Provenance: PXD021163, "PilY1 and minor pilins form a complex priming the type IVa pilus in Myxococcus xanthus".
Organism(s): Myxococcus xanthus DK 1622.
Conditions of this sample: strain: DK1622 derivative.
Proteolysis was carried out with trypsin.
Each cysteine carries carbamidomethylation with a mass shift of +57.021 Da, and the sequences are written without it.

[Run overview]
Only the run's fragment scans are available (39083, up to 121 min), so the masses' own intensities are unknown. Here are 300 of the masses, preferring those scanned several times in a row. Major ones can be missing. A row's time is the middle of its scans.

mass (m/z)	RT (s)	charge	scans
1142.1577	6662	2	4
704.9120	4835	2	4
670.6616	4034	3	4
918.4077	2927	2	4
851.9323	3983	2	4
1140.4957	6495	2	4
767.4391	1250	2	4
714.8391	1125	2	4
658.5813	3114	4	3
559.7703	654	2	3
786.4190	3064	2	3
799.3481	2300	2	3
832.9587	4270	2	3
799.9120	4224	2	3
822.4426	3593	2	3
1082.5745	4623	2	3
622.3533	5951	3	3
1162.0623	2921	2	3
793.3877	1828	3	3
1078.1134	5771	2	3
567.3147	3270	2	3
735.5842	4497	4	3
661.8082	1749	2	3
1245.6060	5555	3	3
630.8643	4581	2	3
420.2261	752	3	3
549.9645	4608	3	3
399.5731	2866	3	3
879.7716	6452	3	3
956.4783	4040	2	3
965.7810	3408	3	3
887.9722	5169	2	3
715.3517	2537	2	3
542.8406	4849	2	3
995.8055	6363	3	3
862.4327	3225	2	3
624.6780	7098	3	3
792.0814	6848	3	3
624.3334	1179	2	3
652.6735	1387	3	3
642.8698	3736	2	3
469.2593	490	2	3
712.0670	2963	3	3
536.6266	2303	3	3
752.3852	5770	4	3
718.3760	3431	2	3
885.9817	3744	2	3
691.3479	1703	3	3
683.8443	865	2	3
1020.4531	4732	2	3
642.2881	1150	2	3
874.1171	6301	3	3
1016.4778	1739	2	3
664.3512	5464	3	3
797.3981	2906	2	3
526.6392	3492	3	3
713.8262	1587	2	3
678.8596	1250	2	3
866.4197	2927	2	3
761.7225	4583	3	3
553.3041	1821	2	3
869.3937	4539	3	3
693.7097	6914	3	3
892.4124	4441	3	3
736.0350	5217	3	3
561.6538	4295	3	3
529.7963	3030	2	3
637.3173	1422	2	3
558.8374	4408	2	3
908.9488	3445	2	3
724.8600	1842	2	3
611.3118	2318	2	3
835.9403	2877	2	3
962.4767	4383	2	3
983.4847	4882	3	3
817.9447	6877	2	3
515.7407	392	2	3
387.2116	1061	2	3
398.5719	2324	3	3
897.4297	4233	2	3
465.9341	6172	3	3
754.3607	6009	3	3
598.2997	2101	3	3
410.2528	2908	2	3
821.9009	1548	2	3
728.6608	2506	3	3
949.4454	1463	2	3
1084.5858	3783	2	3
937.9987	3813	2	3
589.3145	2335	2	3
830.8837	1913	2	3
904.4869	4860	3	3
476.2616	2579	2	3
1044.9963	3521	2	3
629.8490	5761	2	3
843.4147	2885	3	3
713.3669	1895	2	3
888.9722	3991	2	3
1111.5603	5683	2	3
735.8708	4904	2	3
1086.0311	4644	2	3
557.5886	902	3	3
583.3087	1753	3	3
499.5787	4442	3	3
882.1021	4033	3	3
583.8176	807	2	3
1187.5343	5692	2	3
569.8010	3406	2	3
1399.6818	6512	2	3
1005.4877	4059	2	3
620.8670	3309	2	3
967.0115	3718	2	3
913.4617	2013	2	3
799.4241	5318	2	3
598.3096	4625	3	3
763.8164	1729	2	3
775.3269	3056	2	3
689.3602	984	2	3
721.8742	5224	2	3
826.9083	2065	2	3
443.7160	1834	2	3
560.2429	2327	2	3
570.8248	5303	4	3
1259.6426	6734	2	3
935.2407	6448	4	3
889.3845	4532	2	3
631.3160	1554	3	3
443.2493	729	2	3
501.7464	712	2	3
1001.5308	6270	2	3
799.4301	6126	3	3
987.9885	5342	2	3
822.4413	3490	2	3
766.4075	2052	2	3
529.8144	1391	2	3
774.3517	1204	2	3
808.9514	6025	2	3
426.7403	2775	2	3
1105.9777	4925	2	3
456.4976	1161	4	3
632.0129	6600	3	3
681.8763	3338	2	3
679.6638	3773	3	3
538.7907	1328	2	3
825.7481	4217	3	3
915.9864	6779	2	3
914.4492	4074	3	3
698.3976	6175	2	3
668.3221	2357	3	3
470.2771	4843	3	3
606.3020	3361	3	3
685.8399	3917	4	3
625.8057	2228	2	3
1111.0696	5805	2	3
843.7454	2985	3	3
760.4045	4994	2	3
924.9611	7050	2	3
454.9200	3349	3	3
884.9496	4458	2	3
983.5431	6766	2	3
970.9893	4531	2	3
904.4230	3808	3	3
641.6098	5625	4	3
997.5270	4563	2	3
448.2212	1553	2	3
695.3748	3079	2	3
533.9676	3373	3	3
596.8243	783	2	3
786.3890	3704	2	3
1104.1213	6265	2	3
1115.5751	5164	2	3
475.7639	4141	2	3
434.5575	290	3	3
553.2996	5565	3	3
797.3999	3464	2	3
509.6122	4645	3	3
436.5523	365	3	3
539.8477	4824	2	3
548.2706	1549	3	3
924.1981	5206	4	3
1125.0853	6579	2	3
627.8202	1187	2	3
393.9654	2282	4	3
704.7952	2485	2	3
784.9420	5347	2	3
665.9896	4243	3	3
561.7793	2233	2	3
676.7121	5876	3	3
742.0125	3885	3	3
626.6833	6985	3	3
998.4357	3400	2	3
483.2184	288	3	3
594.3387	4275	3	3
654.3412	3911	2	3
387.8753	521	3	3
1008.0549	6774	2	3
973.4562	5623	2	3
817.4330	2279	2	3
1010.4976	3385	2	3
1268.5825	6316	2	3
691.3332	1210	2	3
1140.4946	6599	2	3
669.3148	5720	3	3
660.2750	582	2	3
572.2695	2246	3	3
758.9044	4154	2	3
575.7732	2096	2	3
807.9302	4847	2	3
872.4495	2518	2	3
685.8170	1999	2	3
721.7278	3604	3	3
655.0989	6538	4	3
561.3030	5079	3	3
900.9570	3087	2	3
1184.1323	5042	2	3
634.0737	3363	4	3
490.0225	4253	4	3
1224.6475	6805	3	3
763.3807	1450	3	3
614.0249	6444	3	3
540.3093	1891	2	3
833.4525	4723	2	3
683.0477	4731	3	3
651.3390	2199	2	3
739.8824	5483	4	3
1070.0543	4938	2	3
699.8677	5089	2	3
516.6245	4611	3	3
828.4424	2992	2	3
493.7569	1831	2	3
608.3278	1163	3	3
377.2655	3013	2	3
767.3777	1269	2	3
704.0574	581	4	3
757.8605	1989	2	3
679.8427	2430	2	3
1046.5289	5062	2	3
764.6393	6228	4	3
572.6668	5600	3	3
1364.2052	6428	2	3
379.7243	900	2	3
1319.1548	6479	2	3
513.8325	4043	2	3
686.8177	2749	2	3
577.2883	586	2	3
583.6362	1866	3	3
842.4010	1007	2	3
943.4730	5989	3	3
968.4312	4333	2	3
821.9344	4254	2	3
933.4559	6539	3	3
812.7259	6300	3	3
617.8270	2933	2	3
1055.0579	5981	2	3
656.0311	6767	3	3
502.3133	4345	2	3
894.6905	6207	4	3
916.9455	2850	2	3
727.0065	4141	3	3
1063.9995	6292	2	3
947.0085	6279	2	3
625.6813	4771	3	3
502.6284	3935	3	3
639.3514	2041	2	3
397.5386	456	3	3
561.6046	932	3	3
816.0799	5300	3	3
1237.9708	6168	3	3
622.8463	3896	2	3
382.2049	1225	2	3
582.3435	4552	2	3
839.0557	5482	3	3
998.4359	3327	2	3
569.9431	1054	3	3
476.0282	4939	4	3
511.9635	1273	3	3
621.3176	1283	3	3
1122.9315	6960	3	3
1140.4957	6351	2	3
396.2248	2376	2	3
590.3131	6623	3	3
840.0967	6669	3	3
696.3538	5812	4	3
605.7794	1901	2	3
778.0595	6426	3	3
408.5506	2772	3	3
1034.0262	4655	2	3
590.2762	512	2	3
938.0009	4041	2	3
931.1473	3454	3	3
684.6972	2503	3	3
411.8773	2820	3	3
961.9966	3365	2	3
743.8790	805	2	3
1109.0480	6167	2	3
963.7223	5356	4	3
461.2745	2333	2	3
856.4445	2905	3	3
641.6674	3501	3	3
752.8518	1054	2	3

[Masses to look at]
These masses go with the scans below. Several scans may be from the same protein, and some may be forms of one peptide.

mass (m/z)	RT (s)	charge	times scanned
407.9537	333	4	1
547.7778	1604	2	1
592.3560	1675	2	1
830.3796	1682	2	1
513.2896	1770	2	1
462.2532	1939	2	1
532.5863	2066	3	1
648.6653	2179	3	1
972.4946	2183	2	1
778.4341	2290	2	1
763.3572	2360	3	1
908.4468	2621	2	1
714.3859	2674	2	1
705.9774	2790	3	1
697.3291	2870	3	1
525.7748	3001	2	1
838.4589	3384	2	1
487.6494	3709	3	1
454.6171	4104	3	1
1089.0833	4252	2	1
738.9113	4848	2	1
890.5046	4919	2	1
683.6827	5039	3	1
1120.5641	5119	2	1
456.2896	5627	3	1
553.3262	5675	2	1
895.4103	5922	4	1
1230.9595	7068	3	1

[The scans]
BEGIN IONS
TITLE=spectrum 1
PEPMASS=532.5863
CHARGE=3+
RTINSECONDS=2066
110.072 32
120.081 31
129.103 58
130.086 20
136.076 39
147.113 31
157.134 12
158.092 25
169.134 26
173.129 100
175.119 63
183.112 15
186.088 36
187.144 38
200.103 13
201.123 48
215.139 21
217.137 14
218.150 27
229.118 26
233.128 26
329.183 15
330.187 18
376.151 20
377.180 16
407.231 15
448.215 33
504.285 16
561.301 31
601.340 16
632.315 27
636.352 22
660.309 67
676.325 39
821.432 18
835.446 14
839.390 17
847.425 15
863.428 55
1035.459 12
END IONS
Fragment ions: 175.12: y1 | 377.18: y3 | 448.22: y4 | 561.30: y5 | 676.33: y6 | 839.39: y7 | 660.31: b6 | 1035.46: b9 | 158.09: y1-NH3 | 229.12: b4-NH3^2 | 632.32: a6 | 376.15: internal-PYD | 136.08: imm(Y)
Proposed sequence: RYPGGEPYDLASDR (confidence 99%)
Protein: Thioredoxin family protein (MXAN_1913, Q1DB16)

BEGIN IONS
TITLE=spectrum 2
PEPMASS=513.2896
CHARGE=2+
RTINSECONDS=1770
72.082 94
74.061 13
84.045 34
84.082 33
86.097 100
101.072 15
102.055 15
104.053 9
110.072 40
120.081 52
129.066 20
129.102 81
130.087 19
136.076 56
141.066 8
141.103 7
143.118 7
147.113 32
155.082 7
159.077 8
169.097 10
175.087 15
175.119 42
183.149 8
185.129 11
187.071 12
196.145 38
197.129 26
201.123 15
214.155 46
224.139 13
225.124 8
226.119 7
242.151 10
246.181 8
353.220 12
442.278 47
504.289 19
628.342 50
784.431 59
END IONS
Fragment ions: 175.12: y1 | 442.28: y4 | 628.34: y6 | 784.43: y8 | 242.15: b2 | 224.14: b2-H2O | 225.12: b2-NH3 | 101.07: a1 | 214.16: a2 | 504.29: precursor-H2O^2 | 141.10: internal-PA-CO | 159.08: internal-GE-CO | 169.10: internal-PA | 187.07: internal-GE | 72.08: imm(V) | 84.05: imm(E-H2O) | 86.10: imm(L/I) | 102.06: imm(E)
Proposed sequence: QIGVGEPAVR (confidence 90%)
Protein: Cyclic nucleotide-binding domain protein (MXAN_2702, Q1D8V4)

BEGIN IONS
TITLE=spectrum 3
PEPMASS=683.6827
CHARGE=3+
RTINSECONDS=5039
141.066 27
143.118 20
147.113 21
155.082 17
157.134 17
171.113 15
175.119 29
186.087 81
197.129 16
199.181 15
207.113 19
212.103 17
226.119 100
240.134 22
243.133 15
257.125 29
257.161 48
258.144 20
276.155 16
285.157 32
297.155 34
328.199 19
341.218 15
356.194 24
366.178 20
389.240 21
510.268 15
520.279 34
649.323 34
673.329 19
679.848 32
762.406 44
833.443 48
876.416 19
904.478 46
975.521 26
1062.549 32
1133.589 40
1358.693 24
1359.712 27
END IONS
Fragment ions: 147.11: y1 | 276.16: y2 | 389.24: y3 | 520.28: y4 | 649.32: y5 | 762.41: y6 | 833.44: y7 | 904.48: y8 | 975.52: y9 | 1062.55: y10 | 1133.59: y11 | 1358.69: y13 | 679.85: y13^2 | 186.09: b3 | 285.16: b4 | 356.19: b5 | 258.14: y2-H2O | 510.27: b7-H2O | 673.33: b8-H2O | 257.16: a4 | 328.20: a5 | 143.12: internal-AV-CO | 171.11: internal-AV | 226.12: internal-PQ | 243.13: internal-LE | 297.16: internal-PQA
Proposed sequence: GGAVATAYPQASAAALEMLEK (confidence 99%)
Protein: Glutathione hydrolase proenzyme (ggt, Q1DCI3)

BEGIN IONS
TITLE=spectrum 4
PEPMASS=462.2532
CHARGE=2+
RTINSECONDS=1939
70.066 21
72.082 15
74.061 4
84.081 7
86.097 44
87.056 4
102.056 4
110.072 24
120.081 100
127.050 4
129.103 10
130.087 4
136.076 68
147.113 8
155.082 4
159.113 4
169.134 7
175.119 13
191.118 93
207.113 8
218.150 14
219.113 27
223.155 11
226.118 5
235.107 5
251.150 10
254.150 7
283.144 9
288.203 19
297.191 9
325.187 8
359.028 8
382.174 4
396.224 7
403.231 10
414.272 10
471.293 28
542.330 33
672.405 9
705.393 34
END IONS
Fragment ions: 147.11: y1 | 218.15: y2 | 414.27: y4 | 471.29: y5 | 542.33: y6 | 705.39: y7 | 219.11: b2 | 382.17: b3 | 129.10: y1-H2O | 130.09: y1-NH3 | 191.12: a2 | 155.08: internal-GP | 207.11: internal-YA-CO | 226.12: internal-AGP | 235.11: internal-YA | 254.15: internal-GPV | 325.19: internal-AGPV | 70.07: imm(P) | 72.08: imm(V) | 84.08: imm(K-NH3) | 120.08: imm(F) | 136.08: imm(Y)
Proposed sequence: AFYAGPVAK (confidence 99%)
Protein: Glutathione hydrolase proenzyme (ggt, Q1DCI3)

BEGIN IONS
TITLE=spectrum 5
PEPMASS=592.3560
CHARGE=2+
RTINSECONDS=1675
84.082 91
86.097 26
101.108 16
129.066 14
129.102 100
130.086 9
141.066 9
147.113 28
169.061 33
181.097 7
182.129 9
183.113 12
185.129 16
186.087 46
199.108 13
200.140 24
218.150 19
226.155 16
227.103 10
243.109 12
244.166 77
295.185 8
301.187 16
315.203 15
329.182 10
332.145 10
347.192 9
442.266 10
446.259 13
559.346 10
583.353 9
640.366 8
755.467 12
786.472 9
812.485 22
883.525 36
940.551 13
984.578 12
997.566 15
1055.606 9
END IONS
Fragment ions: 147.11: y1 | 244.17: y2 | 315.20: y3 | 786.47: y8 | 883.53: y9 | 442.27: y9^2 | 984.58: y10 | 1055.61: y11 | 200.14: b2 | 301.19: b3 | 940.55: b10 | 129.10: y1-H2O | 130.09: y1-NH3 | 226.16: y2-H2O | 182.13: b2-H2O | 183.11: b2-NH3 | 101.11: a1 | 583.35: precursor-H2O^2 | 84.08: imm(K-NH3) | 86.10: imm(L/I)
Proposed sequence: KATPSASLLAPK (confidence 99%)
Protein: Glutathione hydrolase proenzyme (ggt, Q1DCI3)
Probable co-eluting peptide: GQGQGPVLVEAK/2 at m/z 591.83, with 186.09: b2 | 218.15: y2 | 243.11: b3 | 347.19: y3 | 446.26: y4 | 559.35: y5 | 755.47: y7 | 812.49: y8 | 997.57: y10

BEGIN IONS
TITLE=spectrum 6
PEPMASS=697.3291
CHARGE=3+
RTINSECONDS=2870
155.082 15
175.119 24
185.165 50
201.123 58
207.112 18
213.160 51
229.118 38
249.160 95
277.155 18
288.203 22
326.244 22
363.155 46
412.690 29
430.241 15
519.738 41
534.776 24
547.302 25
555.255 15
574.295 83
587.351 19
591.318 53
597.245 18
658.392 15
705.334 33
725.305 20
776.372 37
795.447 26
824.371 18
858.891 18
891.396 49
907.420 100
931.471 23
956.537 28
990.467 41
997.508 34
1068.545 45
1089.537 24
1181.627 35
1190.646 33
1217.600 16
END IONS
Fragment ions: 175.12: y1 | 430.24: y4 | 574.30: y6 | 705.33: y7 | 776.37: y8 | 891.40: y9 | 990.47: y10 | 1089.54: y11 | 1217.60: y12 | 858.89: y17^2 | 907.42: y18^2 | 277.16: b2 | 207.11: y4-NH3^2 | 249.16: a2 | 155.08: internal-PG | 597.25: internal-PGMSSH
Proposed sequence: LYPGMSSHQVVDAMGSGPTR (confidence 99%)
Protein: Lipoprotein (MXAN_4425, Q1D427)

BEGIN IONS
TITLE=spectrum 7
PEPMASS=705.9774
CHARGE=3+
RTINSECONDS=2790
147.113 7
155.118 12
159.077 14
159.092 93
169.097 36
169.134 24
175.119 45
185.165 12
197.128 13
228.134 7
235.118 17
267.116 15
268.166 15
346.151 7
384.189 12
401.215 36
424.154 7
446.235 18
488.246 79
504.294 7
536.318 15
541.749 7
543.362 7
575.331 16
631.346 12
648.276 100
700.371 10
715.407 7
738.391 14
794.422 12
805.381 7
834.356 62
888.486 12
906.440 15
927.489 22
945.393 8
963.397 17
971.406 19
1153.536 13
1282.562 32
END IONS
Fragment ions: none made
Proposed sequence: none found

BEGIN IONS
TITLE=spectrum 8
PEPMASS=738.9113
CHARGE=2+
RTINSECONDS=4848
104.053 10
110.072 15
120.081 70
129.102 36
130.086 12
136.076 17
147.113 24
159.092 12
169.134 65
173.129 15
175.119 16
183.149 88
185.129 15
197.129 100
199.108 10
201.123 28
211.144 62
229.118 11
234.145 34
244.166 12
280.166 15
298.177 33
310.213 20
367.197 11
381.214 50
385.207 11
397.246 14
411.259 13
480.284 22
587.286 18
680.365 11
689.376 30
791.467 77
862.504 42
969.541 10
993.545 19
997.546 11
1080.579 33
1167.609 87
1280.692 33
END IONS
Fragment ions: 147.11: y1 | 234.15: y2 | 381.21: y3 | 480.28: y4 | 791.47: y7 | 862.50: y8 | 993.55: y9 | 1080.58: y10 | 1167.61: y11 | 1280.69: y12 | 689.38: y13^2 | 197.13: b2 | 310.21: b3 | 397.25: b4 | 997.55: b10 | 129.10: y1-H2O | 130.09: y1-NH3 | 680.37: y13-H2O^2 | 169.13: a2 | 969.54: a10 | 173.13: internal-LS-CO | 183.15: internal-PL-CO | 199.11: internal-PT | 201.12: internal-LS | 211.14: internal-PL | 280.17: internal-PLS-H2O | 298.18: internal-PLS | 385.21: internal-PLSS | 411.26: internal-PTLV | 587.29: internal-PLSSMA | 104.05: imm(M) | 120.08: imm(F)
Proposed sequence: VPLSSMAPTLVFSK (confidence 99%)
Protein: Glutathione hydrolase proenzyme (ggt, Q1DCI3)

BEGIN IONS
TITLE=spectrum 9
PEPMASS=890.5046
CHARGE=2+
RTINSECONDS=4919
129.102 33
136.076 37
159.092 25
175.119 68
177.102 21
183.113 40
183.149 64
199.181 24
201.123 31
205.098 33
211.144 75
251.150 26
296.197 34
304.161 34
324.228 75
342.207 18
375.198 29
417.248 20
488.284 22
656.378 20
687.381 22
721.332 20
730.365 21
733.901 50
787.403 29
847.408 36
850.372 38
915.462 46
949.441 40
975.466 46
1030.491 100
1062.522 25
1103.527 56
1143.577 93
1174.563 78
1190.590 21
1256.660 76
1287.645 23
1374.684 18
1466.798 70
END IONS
Fragment ions: 175.12: y1 | 304.16: y2 | 375.20: y3 | 787.40: y7 | 915.46: y8 | 1030.49: y9 | 1143.58: y10 | 1256.66: y11 | 1466.80: y13 | 733.90: y13^2 | 201.12: b2 | 183.11: b2-H2O | 296.20: b3-H2O | 183.15: internal-LP-CO | 211.14: internal-LP | 324.23: internal-LPI
Proposed sequence: VTLPILLDQNAQVAER (confidence 99%)
Protein: Thioredoxin family protein (MXAN_1913, Q1DB16)

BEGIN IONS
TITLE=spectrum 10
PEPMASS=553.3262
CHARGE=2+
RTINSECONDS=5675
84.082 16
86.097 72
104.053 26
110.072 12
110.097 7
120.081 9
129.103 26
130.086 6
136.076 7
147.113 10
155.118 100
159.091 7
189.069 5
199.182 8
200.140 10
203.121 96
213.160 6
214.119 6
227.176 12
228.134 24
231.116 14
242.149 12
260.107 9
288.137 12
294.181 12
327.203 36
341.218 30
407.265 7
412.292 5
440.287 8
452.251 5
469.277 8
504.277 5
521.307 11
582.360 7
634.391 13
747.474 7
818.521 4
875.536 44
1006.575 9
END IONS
Fragment ions: 147.11: y1 | 294.18: y2 | 407.27: y3 | 521.31: y4 | 634.39: y5 | 747.47: y6 | 818.52: y7 | 875.54: y8 | 1006.58: y9 | 231.12: b2 | 288.14: b3 | 129.10: y1-H2O | 130.09: y1-NH3 | 504.28: y4-NH3 | 203.12: a2 | 189.07: internal-MG | 199.18: internal-IL-CO | 200.14: internal-LN-CO | 227.18: internal-IL | 228.13: internal-LN | 242.15: internal-GAI | 260.11: internal-MGA | 341.22: internal-ILN | 84.08: imm(K-NH3) | 86.10: imm(L/I) | 104.05: imm(M) | 120.08: imm(F)
Proposed sequence: VMGAILNLFK (confidence 99%)
Protein: Transcription factor zinc-finger domain-containing protein (MXAN_1461, Q1DCA5)

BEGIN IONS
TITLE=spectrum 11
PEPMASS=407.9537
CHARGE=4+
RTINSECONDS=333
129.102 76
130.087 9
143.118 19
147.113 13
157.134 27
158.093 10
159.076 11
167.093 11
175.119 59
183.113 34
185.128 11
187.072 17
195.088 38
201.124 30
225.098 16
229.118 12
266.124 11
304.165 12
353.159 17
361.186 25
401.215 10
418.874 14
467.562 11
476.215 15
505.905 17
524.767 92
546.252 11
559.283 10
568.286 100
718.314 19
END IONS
Fragment ions: 175.12: y1 | 304.17: y2 | 401.22: y3 | 524.77: y8^2 | 568.29: y9^2 | 467.56: y12^3 | 505.91: y13^3 | 229.12: b2 | 158.09: y1-NH3 | 559.28: y9-H2O^2 | 201.12: a2 | 159.08: internal-DA-CO | 167.09: internal-GH-CO | 187.07: internal-DA | 195.09: internal-GH | 225.10: internal-HS | 266.12: internal-HQ | 353.16: internal-AGHS
Proposed sequence: LDAGHSPHQERPER (confidence 95%)
Protein: Hydrolase, alpha/beta fold family (MXAN_5667, Q1D0L8)

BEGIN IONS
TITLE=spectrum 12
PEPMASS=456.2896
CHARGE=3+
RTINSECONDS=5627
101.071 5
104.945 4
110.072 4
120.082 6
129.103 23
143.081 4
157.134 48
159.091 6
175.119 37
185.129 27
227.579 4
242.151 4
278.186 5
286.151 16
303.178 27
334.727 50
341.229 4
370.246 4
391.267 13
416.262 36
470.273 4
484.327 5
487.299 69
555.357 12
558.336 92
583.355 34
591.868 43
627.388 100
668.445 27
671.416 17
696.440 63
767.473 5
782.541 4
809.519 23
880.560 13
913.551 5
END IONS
Fragment ions: 175.12: y1 | 303.18: y2 | 416.26: y3 | 487.30: y4 | 558.34: y5 | 671.42: y6 | 913.55: y8 | 591.87: y10^2 | 627.39: y11^2 | 185.13: b2 | 583.36: b5 | 696.44: b6 | 809.52: b7 | 880.56: b8 | 286.15: y2-NH3 | 470.27: y4-NH3 | 767.47: y7-NH3 | 157.13: a2 | 668.45: a6 | 143.08: internal-AA | 242.15: internal-LQ | 341.23: internal-ALR | 101.07: imm(Q)
Proposed sequence: IALREILAALQR (confidence 99%)
Protein: Macro domain-containing protein (MXAN_1646, Q1DBS5)

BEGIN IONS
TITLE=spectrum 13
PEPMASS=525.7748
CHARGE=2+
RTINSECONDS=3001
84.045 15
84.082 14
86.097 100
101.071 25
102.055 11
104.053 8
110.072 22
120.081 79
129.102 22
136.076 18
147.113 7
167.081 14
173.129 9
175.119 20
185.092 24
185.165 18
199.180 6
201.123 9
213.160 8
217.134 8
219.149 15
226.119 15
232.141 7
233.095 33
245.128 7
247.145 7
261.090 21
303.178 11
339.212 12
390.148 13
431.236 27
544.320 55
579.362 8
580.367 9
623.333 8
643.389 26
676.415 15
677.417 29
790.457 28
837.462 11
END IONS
Fragment ions: 175.12: y1 | 232.14: y2 | 303.18: y3 | 431.24: y4 | 544.32: y5 | 643.39: y6 | 790.46: y7 | 261.09: b2 | 390.15: b3-H2O | 102.06: a1 | 233.10: a2 | 185.17: internal-VI-CO | 213.16: internal-VI | 219.15: internal-FV-CO | 247.15: internal-FV | 84.05: imm(E-H2O) | 86.10: imm(L/I) | 101.07: imm(Q) | 104.05: imm(M) | 120.08: imm(F)
Proposed sequence: EMFVIQAGR (confidence 99%)
Protein: Cyclic nucleotide-binding domain protein (MXAN_2702, Q1D8V4)

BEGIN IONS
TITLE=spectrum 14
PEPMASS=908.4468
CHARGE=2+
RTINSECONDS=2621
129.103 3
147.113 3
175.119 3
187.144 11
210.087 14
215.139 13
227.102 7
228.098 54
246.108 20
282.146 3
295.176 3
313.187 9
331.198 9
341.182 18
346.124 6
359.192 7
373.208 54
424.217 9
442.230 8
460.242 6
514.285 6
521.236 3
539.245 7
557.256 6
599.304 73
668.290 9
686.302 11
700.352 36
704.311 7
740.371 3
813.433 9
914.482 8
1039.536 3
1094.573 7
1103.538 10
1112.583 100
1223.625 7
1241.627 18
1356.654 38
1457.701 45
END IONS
Fragment ions: 147.11: y1 | 373.21: y3 | 599.30: y5 | 700.35: y6 | 813.43: y7 | 914.48: y8 | 1112.58: y10 | 1241.63: y11 | 1356.65: y12 | 1457.70: y13 | 246.11: b3 | 359.19: b4 | 460.24: b5 | 704.31: b7 | 129.10: y1-H2O | 1094.57: y10-H2O | 1223.63: y11-H2O | 228.10: b3-H2O | 341.18: b4-H2O | 442.23: b5-H2O | 557.26: b6-H2O | 686.30: b7-H2O | 331.20: a4 | 187.14: internal-TL-CO | 215.14: internal-TL | 227.10: internal-EP | 346.12: internal-TDE | 514.29: internal-PTTLT
Proposed sequence: GSTLTDEPTTLTPEPEK (confidence 99%)
Protein: Glutathione hydrolase proenzyme (ggt, Q1DCI3)

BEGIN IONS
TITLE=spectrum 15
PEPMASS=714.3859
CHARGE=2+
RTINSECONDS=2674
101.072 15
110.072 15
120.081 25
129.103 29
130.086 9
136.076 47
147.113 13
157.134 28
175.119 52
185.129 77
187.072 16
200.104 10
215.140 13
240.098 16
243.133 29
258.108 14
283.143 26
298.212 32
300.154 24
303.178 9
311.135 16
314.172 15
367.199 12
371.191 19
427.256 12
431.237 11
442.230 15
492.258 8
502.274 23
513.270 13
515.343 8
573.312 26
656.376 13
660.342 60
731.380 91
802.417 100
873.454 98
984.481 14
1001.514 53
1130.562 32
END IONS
Fragment ions: 175.12: y1 | 303.18: y2 | 431.24: y3 | 502.27: y4 | 573.31: y5 | 660.34: y6 | 731.38: y7 | 802.42: y8 | 873.45: y9 | 1001.51: y10 | 1130.56: y11 | 185.13: b2 | 298.21: b3 | 427.26: b4 | 984.48: y10-NH3 | 492.26: y10-H2O^2 | 157.13: a2 | 200.10: internal-QA | 215.14: internal-LE-CO | 240.10: internal-EQ-H2O | 243.13: internal-LE | 258.11: internal-EQ | 314.17: internal-ALE | 371.19: internal-LEQ | 442.23: internal-ALEQ | 101.07: imm(Q)
Proposed sequence: LALEQAAASAAQQR (confidence 99%)
Protein: Transcription factor zinc-finger domain-containing protein (MXAN_1461, Q1DCA5)

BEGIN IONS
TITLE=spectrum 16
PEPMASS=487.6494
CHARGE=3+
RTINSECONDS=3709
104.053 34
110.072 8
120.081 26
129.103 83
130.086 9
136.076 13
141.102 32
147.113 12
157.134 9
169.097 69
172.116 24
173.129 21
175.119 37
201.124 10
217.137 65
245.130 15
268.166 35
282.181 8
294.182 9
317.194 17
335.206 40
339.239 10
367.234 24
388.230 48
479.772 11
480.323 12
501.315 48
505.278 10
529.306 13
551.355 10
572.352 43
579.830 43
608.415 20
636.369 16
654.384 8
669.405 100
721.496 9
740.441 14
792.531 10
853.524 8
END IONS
Fragment ions: 175.12: y1 | 317.19: y3 | 388.23: y4 | 501.32: y5 | 572.35: y6 | 669.41: y7 | 335.21: y7^2 | 740.44: y8 | 853.52: y9 | 339.24: b3 | 608.42: b6 | 721.50: b7 | 792.53: b8 | 268.17: internal-PAV | 282.18: internal-LAP | 367.23: internal-PAVV | 551.36: internal-PAVVLA
Proposed sequence: LKPAVVLAPAIAAAR (confidence 99%)
Protein: Glutathione hydrolase proenzyme (ggt, Q1DCI3)

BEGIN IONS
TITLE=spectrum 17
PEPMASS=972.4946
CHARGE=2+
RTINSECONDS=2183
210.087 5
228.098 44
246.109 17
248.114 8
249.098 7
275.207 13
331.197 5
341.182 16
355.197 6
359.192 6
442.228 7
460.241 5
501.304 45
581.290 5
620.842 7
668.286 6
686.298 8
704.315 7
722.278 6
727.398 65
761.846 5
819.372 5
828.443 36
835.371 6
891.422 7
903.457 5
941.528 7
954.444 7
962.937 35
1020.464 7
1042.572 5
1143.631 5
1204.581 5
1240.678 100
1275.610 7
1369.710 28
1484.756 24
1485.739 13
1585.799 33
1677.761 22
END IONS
Relative to scan 14, the neutral mass is about 128.10 Da heavier. Recurring here: that scan's b3, b4, b5 and b7. Shifted by that mass: that scan's y1 to 275.21 (y2 here), y3 to 501.30 (y4 here), y5 to 727.40 (y6 here), y6 to 828.44 (y7 here), y7 to 941.53 (y8 here).
Fragment ions: 275.21: y2 | 501.30: y4 | 727.40: y6 | 828.44: y7 | 941.53: y8 | 1042.57: y9 | 1143.63: y10 | 1240.68: y11 | 620.84: y11^2 | 1369.71: y12 | 1484.76: y13 | 1585.80: y14 | 246.11: b3 | 359.19: b4 | 460.24: b5 | 704.32: b7 | 228.10: b3-H2O | 341.18: b4-H2O | 442.23: b5-H2O | 686.30: b7-H2O | 331.20: a4 | 355.20: internal-PEK | 581.29: internal-PEPEK
Proposed sequence: GSTLTDEPTTLTPEPEKK (confidence 99%)
Protein: Glutathione hydrolase proenzyme (ggt, Q1DCI3)

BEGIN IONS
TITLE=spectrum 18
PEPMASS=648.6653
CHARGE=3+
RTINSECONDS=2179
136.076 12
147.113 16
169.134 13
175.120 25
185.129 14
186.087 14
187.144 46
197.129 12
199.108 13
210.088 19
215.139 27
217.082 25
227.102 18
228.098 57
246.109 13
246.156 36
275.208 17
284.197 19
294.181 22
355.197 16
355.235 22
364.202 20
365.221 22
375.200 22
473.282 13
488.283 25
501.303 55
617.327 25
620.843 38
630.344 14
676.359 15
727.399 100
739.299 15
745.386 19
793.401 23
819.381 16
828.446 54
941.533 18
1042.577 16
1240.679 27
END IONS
The same neutral mass as scan 17, in a different charge state and at about the same time. The peaks in common include that scan's y2, y4, y6, y7, y8, y9, y11 and y11^2.
Fragment ions: 147.11: y1 | 275.21: y2 | 501.30: y4 | 630.34: y5 | 727.40: y6 | 364.20: y6^2 | 828.45: y7 | 941.53: y8 | 1042.58: y9 | 1240.68: y11 | 620.84: y11^2 | 793.40: y14^2 | 246.11: b3 | 355.20: y6-H2O^2 | 676.36: y12-H2O^2 | 228.10: b3-H2O | 187.14: internal-TL-CO | 197.13: internal-TL-H2O | 199.11: internal-PT | 215.14: internal-TL | 217.08: internal-TD | 227.10: internal-EP
Proposed sequence: GSTLTDEPTTLTPEPEKK (confidence 99%)
Protein: Glutathione hydrolase proenzyme (ggt, Q1DCI3)
Probable co-eluting peptide: RITVDKDNTTIVDGAGGQQEIEAR/4 at m/z 647.33, with 175.12: y1 | 246.16: y2 | 375.20: y3 | 488.28: y4 | 617.33: y5 | 745.39: y6

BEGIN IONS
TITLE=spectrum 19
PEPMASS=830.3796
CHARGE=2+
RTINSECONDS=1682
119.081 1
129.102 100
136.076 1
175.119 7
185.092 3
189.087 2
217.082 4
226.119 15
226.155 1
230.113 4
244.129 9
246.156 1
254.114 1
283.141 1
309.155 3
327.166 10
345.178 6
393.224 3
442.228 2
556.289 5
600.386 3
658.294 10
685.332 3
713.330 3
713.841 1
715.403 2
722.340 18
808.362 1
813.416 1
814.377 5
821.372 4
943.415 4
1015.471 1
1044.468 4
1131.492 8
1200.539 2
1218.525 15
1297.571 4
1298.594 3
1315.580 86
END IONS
Fragment ions: 175.12: y1 | 246.16: y2 | 393.22: y3 | 556.29: y4 | 685.33: y5 | 814.38: y6 | 943.42: y7 | 1044.47: y8 | 1131.49: y9 | 1218.53: y10 | 1315.58: y11 | 658.29: y11^2 | 722.34: y12^2 | 217.08: b2 | 345.18: b3 | 442.23: b4 | 1297.57: y11-H2O | 713.33: y12-H2O^2 | 327.17: b3-H2O | 189.09: a2 | 821.37: precursor-H2O^2 | 185.09: internal-PS | 226.16: internal-KP | 244.13: internal-DK | 136.08: imm(Y)
Proposed sequence: TDKPSSTEEEYFAR (confidence 99%)
Protein: Transcription factor zinc-finger domain-containing protein (MXAN_1461, Q1DCA5)

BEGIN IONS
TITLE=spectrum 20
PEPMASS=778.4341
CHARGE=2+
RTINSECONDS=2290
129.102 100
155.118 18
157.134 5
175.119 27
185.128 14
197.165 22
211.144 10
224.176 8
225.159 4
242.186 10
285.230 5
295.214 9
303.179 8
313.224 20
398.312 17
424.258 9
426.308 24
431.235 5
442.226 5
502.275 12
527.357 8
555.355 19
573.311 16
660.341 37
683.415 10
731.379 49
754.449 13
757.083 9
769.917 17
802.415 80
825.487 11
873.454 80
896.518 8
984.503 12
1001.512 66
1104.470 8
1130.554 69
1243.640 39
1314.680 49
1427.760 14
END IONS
Relative to scan 15, this peptide measures about 128.10 Da heavier. Recurring here: that scan's y4, y5, y6, y7, y8, y9, y10 and y11. Moved by the same mass: scan 15's b2 to 313.22 (b3 here), b3 to 426.31 (b4 here), b4 to 555.36 (b5 here).
Fragment ions: 175.12: y1 | 303.18: y2 | 431.24: y3 | 502.28: y4 | 573.31: y5 | 660.34: y6 | 731.38: y7 | 802.42: y8 | 873.45: y9 | 1001.51: y10 | 1130.55: y11 | 1243.64: y12 | 1314.68: y13 | 1427.76: y14 | 242.19: b2 | 313.22: b3 | 426.31: b4 | 555.36: b5 | 683.42: b6 | 754.45: b7 | 825.49: b8 | 896.52: b9 | 224.18: b2-H2O | 225.16: b2-NH3 | 295.21: b3-H2O | 285.23: a3 | 398.31: a4 | 527.36: a5 | 769.92: precursor-NH3^2 | 157.13: internal-LA-CO | 185.13: internal-LA | 442.23: internal-ALEQ
Proposed sequence: KLALEQAAASAAQQR (confidence 99%)
Protein: Transcription factor zinc-finger domain-containing protein (MXAN_1461, Q1DCA5)

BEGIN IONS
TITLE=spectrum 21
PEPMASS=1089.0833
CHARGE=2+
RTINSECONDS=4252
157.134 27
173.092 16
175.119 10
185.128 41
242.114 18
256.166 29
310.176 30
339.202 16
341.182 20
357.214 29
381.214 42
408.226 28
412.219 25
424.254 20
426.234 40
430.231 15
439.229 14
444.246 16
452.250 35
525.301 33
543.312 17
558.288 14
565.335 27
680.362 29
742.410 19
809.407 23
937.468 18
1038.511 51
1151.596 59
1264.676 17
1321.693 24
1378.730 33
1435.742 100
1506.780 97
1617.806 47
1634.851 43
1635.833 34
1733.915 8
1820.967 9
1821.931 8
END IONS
Fragment ions: 310.18: y2 | 381.21: y3 | 452.25: y4 | 565.34: y5 | 680.36: y6 | 809.41: y7 | 937.47: y8 | 1038.51: y9 | 1151.60: y10 | 1264.68: y11 | 1321.69: y12 | 1378.73: y13 | 1435.74: y14 | 1506.78: y15 | 1634.85: y16 | 1733.92: y17 | 185.13: b2 | 256.17: b3 | 357.21: b4 | 444.25: b5 | 543.31: b6 | 742.41: b8 | 1617.81: y16-NH3 | 339.20: b4-H2O | 426.23: b5-H2O | 525.30: b6-H2O | 157.13: a2 | 173.09: internal-AT
Proposed sequence: AIATSVQAGGGILTQEDLAAYK (confidence 90%)
Protein: Glutathione hydrolase proenzyme (ggt, Q1DCI3)

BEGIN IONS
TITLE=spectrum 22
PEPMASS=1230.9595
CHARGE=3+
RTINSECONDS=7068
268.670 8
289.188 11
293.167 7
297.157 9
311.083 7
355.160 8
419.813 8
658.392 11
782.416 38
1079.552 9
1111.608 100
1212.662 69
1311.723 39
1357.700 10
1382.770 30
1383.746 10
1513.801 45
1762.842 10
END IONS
Fragment ions: none made
Proposed sequence: no reliable match

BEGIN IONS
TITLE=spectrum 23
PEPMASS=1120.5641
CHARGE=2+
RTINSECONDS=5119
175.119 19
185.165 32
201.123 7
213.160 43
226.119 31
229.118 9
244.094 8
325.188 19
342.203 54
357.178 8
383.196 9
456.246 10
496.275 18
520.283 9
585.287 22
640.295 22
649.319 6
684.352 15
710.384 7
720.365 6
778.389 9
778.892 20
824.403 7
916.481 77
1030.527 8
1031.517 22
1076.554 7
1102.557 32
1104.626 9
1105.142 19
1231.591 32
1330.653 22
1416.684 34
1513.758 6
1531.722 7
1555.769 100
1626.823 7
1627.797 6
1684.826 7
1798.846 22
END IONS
Fragment ions: none made
Proposed sequence: unknown

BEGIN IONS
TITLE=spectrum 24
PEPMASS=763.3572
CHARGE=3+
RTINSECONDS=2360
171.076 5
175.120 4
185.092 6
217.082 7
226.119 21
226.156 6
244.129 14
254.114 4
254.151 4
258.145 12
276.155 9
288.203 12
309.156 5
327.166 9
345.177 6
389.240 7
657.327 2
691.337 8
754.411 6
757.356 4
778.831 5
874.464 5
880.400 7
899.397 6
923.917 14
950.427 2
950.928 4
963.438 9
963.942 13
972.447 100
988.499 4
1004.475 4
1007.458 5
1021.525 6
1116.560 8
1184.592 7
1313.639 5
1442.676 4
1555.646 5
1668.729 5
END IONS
Relative to scan 19, the neutral mass is about 628.31 Da heavier. The peaks in common include scan 19's b2 and b3. Shifted by that mass: that scan's y2 to 874.46 (y7 here), y3 to 1021.53 (y8 here), y4 to 1184.59 (y9 here), y5 to 1313.64 (y10 here), y6 to 1442.68 (y11 here).
Fragment ions: 276.16: y2 | 389.24: y3 | 874.46: y7 | 1021.53: y8 | 1184.59: y9 | 1313.64: y10 | 657.33: y10^2 | 1442.68: y11 | 880.40: y14^2 | 923.92: y15^2 | 972.45: y16^2 | 691.34: y17^3 | 217.08: b2 | 345.18: b3 | 950.43: b16^2 | 258.15: y2-H2O | 963.44: y16-H2O^2 | 963.94: y16-NH3^2 | 327.17: b3-H2O | 757.36: precursor-H2O^3 | 185.09: internal-PS | 226.16: internal-KP | 244.13: internal-DK | 950.93: b16^2 M+1
Proposed sequence: TDKPSSTEEEYFAREEIEK (confidence 99%)
Protein: Transcription factor zinc-finger domain-containing protein (MXAN_1461, Q1DCA5)

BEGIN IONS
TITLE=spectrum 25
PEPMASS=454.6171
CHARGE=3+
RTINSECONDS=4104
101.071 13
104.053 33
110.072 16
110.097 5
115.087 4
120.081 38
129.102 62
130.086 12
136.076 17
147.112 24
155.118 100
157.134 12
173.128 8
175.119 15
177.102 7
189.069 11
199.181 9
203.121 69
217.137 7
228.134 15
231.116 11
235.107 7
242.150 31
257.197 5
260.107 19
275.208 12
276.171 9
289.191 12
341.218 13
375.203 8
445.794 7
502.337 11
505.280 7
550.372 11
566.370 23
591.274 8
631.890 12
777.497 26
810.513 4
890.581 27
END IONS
Relative to scan 10, the neutral mass is about 256.19 Da heavier. Shared peaks include scan 10's b2 and y1. Shifted by that mass: that scan's y2 to 550.37 (y4 here), y4 to 777.50 (y6 here), y5 to 890.58 (y7 here).
Fragment ions: 147.11: y1 | 275.21: y2 | 550.37: y4 | 777.50: y6 | 890.58: y7 | 445.79: y7^2 | 502.34: y8^2 | 566.37: y10^2 | 631.89: y11^2 | 231.12: b2 | 129.10: y1-H2O | 130.09: y1-NH3 | 257.20: y2-H2O | 203.12: a2 | 189.07: internal-MG | 228.13: internal-LN | 242.15: internal-GAI | 260.11: internal-MGA | 276.17: internal-FK | 341.22: internal-ILN | 375.20: internal-NLF | 104.05: imm(M) | 120.08: imm(F)
Proposed sequence: VMGAILNLFKKK (confidence 99%)
Protein: Transcription factor zinc-finger domain-containing protein (MXAN_1461, Q1DCA5)

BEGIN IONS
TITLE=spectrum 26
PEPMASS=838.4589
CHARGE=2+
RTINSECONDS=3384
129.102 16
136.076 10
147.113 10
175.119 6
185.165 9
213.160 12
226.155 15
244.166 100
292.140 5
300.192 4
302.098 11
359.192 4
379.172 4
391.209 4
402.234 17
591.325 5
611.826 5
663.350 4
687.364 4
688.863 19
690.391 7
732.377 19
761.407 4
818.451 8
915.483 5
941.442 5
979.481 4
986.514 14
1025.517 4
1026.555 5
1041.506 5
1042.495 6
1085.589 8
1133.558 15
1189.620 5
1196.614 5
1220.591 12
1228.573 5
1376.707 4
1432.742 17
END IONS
Fragment ions: 147.11: y1 | 244.17: y2 | 359.19: y3 | 687.36: y7 | 915.48: y9 | 986.51: y10 | 1085.59: y11 | 611.83: y12^2 | 1376.71: y14 | 688.86: y14^2 | 732.38: y15^2 | 213.16: b2 | 300.19: b3 | 591.33: b6 | 690.39: b7 | 1432.74: b15 | 129.10: y1-H2O | 226.16: y2-H2O | 185.17: a2 | 292.14: internal-PGH | 379.17: internal-SPGH | 391.21: internal-PGHV
Proposed sequence: LVSPGHVADLAGSIDPK (confidence 99%)
Protein: Glutathione hydrolase proenzyme (ggt, Q1DCI3)

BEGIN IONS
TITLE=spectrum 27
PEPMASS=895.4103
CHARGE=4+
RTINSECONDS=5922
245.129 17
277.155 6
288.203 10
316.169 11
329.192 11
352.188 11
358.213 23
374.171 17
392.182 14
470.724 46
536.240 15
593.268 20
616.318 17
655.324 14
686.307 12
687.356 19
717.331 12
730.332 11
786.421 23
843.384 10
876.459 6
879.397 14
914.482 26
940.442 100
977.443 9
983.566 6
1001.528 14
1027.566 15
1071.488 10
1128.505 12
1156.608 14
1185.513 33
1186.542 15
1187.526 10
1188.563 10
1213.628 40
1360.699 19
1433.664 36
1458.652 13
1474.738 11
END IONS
Fragment ions: none made
Proposed sequence: unidentified

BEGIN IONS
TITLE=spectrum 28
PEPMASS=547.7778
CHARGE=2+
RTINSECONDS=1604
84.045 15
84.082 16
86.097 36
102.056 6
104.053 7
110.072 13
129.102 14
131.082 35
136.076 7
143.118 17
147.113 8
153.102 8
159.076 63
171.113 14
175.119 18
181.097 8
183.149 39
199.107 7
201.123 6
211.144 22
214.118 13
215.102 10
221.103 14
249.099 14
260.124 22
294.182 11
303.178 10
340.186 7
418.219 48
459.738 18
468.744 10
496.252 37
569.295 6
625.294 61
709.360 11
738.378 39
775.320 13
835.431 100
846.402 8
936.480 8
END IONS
Fragment ions: 175.12: y1 | 496.25: y4 | 625.29: y5 | 738.38: y6 | 835.43: y7 | 418.22: y7^2 | 936.48: y8 | 468.74: y8^2 | 159.08: b2 | 260.12: b3 | 459.74: y8-H2O^2 | 131.08: a2 | 171.11: internal-TP-CO | 181.10: internal-TP-H2O | 183.15: internal-PL-CO | 199.11: internal-TP | 211.14: internal-PL | 340.19: internal-PLE | 84.05: imm(E-H2O) | 86.10: imm(L/I) | 102.06: imm(E) | 136.08: imm(Y)
Proposed sequence: SATPLEGTYR (confidence 99%)
Protein: Glutathione hydrolase proenzyme (ggt, Q1DCI3)

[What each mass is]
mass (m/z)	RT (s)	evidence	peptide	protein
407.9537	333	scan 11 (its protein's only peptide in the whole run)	LDAGHSPHQERPER	Hydrolase, alpha/beta fold family (Q1D0L8) (rests on one peptide)
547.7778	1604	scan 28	SATPLEGTYR	ggt
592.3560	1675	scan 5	KATPSASLLAPK	ggt
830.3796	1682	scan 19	TDKPSSTEEEYFAR	Transcription factor zinc-finger domain-containing protein (Q1DCA5)
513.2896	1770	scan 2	QIGVGEPAVR	Cyclic nucleotide-binding domain protein (Q1D8V4)
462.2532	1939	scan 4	AFYAGPVAK	ggt
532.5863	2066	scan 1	RYPGGEPYDLASDR	Thioredoxin family protein (Q1DB16)
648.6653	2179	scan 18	GSTLTDEPTTLTPEPEKK	ggt
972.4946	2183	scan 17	GSTLTDEPTTLTPEPEKK	ggt
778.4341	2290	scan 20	KLALEQAAASAAQQR	Transcription factor zinc-finger domain-containing protein (Q1DCA5)
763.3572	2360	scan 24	TDKPSSTEEEYFAREEIEK	Transcription factor zinc-finger domain-containing protein (Q1DCA5)
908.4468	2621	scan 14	GSTLTDEPTTLTPEPEK	ggt
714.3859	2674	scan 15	LALEQAAASAAQQR	Transcription factor zinc-finger domain-containing protein (Q1DCA5)
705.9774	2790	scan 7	unknown	-
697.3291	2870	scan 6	LYPGMSSHQVVDAMGSGPTR	Lipoprotein (Q1D427)
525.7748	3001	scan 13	EMFVIQAGR	Cyclic nucleotide-binding domain protein (Q1D8V4)
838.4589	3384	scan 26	LVSPGHVADLAGSIDPK	ggt
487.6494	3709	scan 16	LKPAVVLAPAIAAAR	ggt
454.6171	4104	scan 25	VMGAILNLFKKK	Transcription factor zinc-finger domain-containing protein (Q1DCA5)
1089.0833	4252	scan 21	AIATSVQAGGGILTQEDLAAYK	ggt
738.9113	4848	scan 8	VPLSSMAPTLVFSK	ggt
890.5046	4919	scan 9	VTLPILLDQNAQVAER	Thioredoxin family protein (Q1DB16)
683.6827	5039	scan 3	GGAVATAYPQASAAALEMLEK	ggt
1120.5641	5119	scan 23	unknown	-
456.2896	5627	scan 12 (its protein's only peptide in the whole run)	IALREILAALQR	Macro domain-containing protein (Q1DBS5) (rests on one peptide)
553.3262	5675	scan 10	VMGAILNLFK	Transcription factor zinc-finger domain-containing protein (Q1DCA5)
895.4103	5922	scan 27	unknown	-
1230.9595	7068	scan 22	unknown	-

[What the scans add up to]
- Scans 1 and 9: 2 peptides of Thioredoxin family protein (MXAN_1913, Q1DB16). These scans cover residues 3-16 and 74-89 of its 136 residues.
- Scans 2 and 13: 2 peptides of Cyclic nucleotide-binding domain protein (MXAN_2702, Q1D8V4). These scans cover residues 30-38 and 164-173 of its 216 residues.
- Scans 3, 4, 5, 8, 14, 16, 17, 18, 21, 26 and 28: 10 peptides of Glutathione hydrolase proenzyme (ggt, Q1DCI3). These scans cover residues 46-66, 162-176, 243-273, 276-285, 356-384, 389-406 and 476-489 of its 602 residues.
- Scans 10, 15, 19, 20, 24 and 25: 6 peptides of Transcription factor zinc-finger domain-containing protein (MXAN_1461, Q1DCA5). These scans cover residues 11-29, 32-46 and 105-116 of its 116 residues.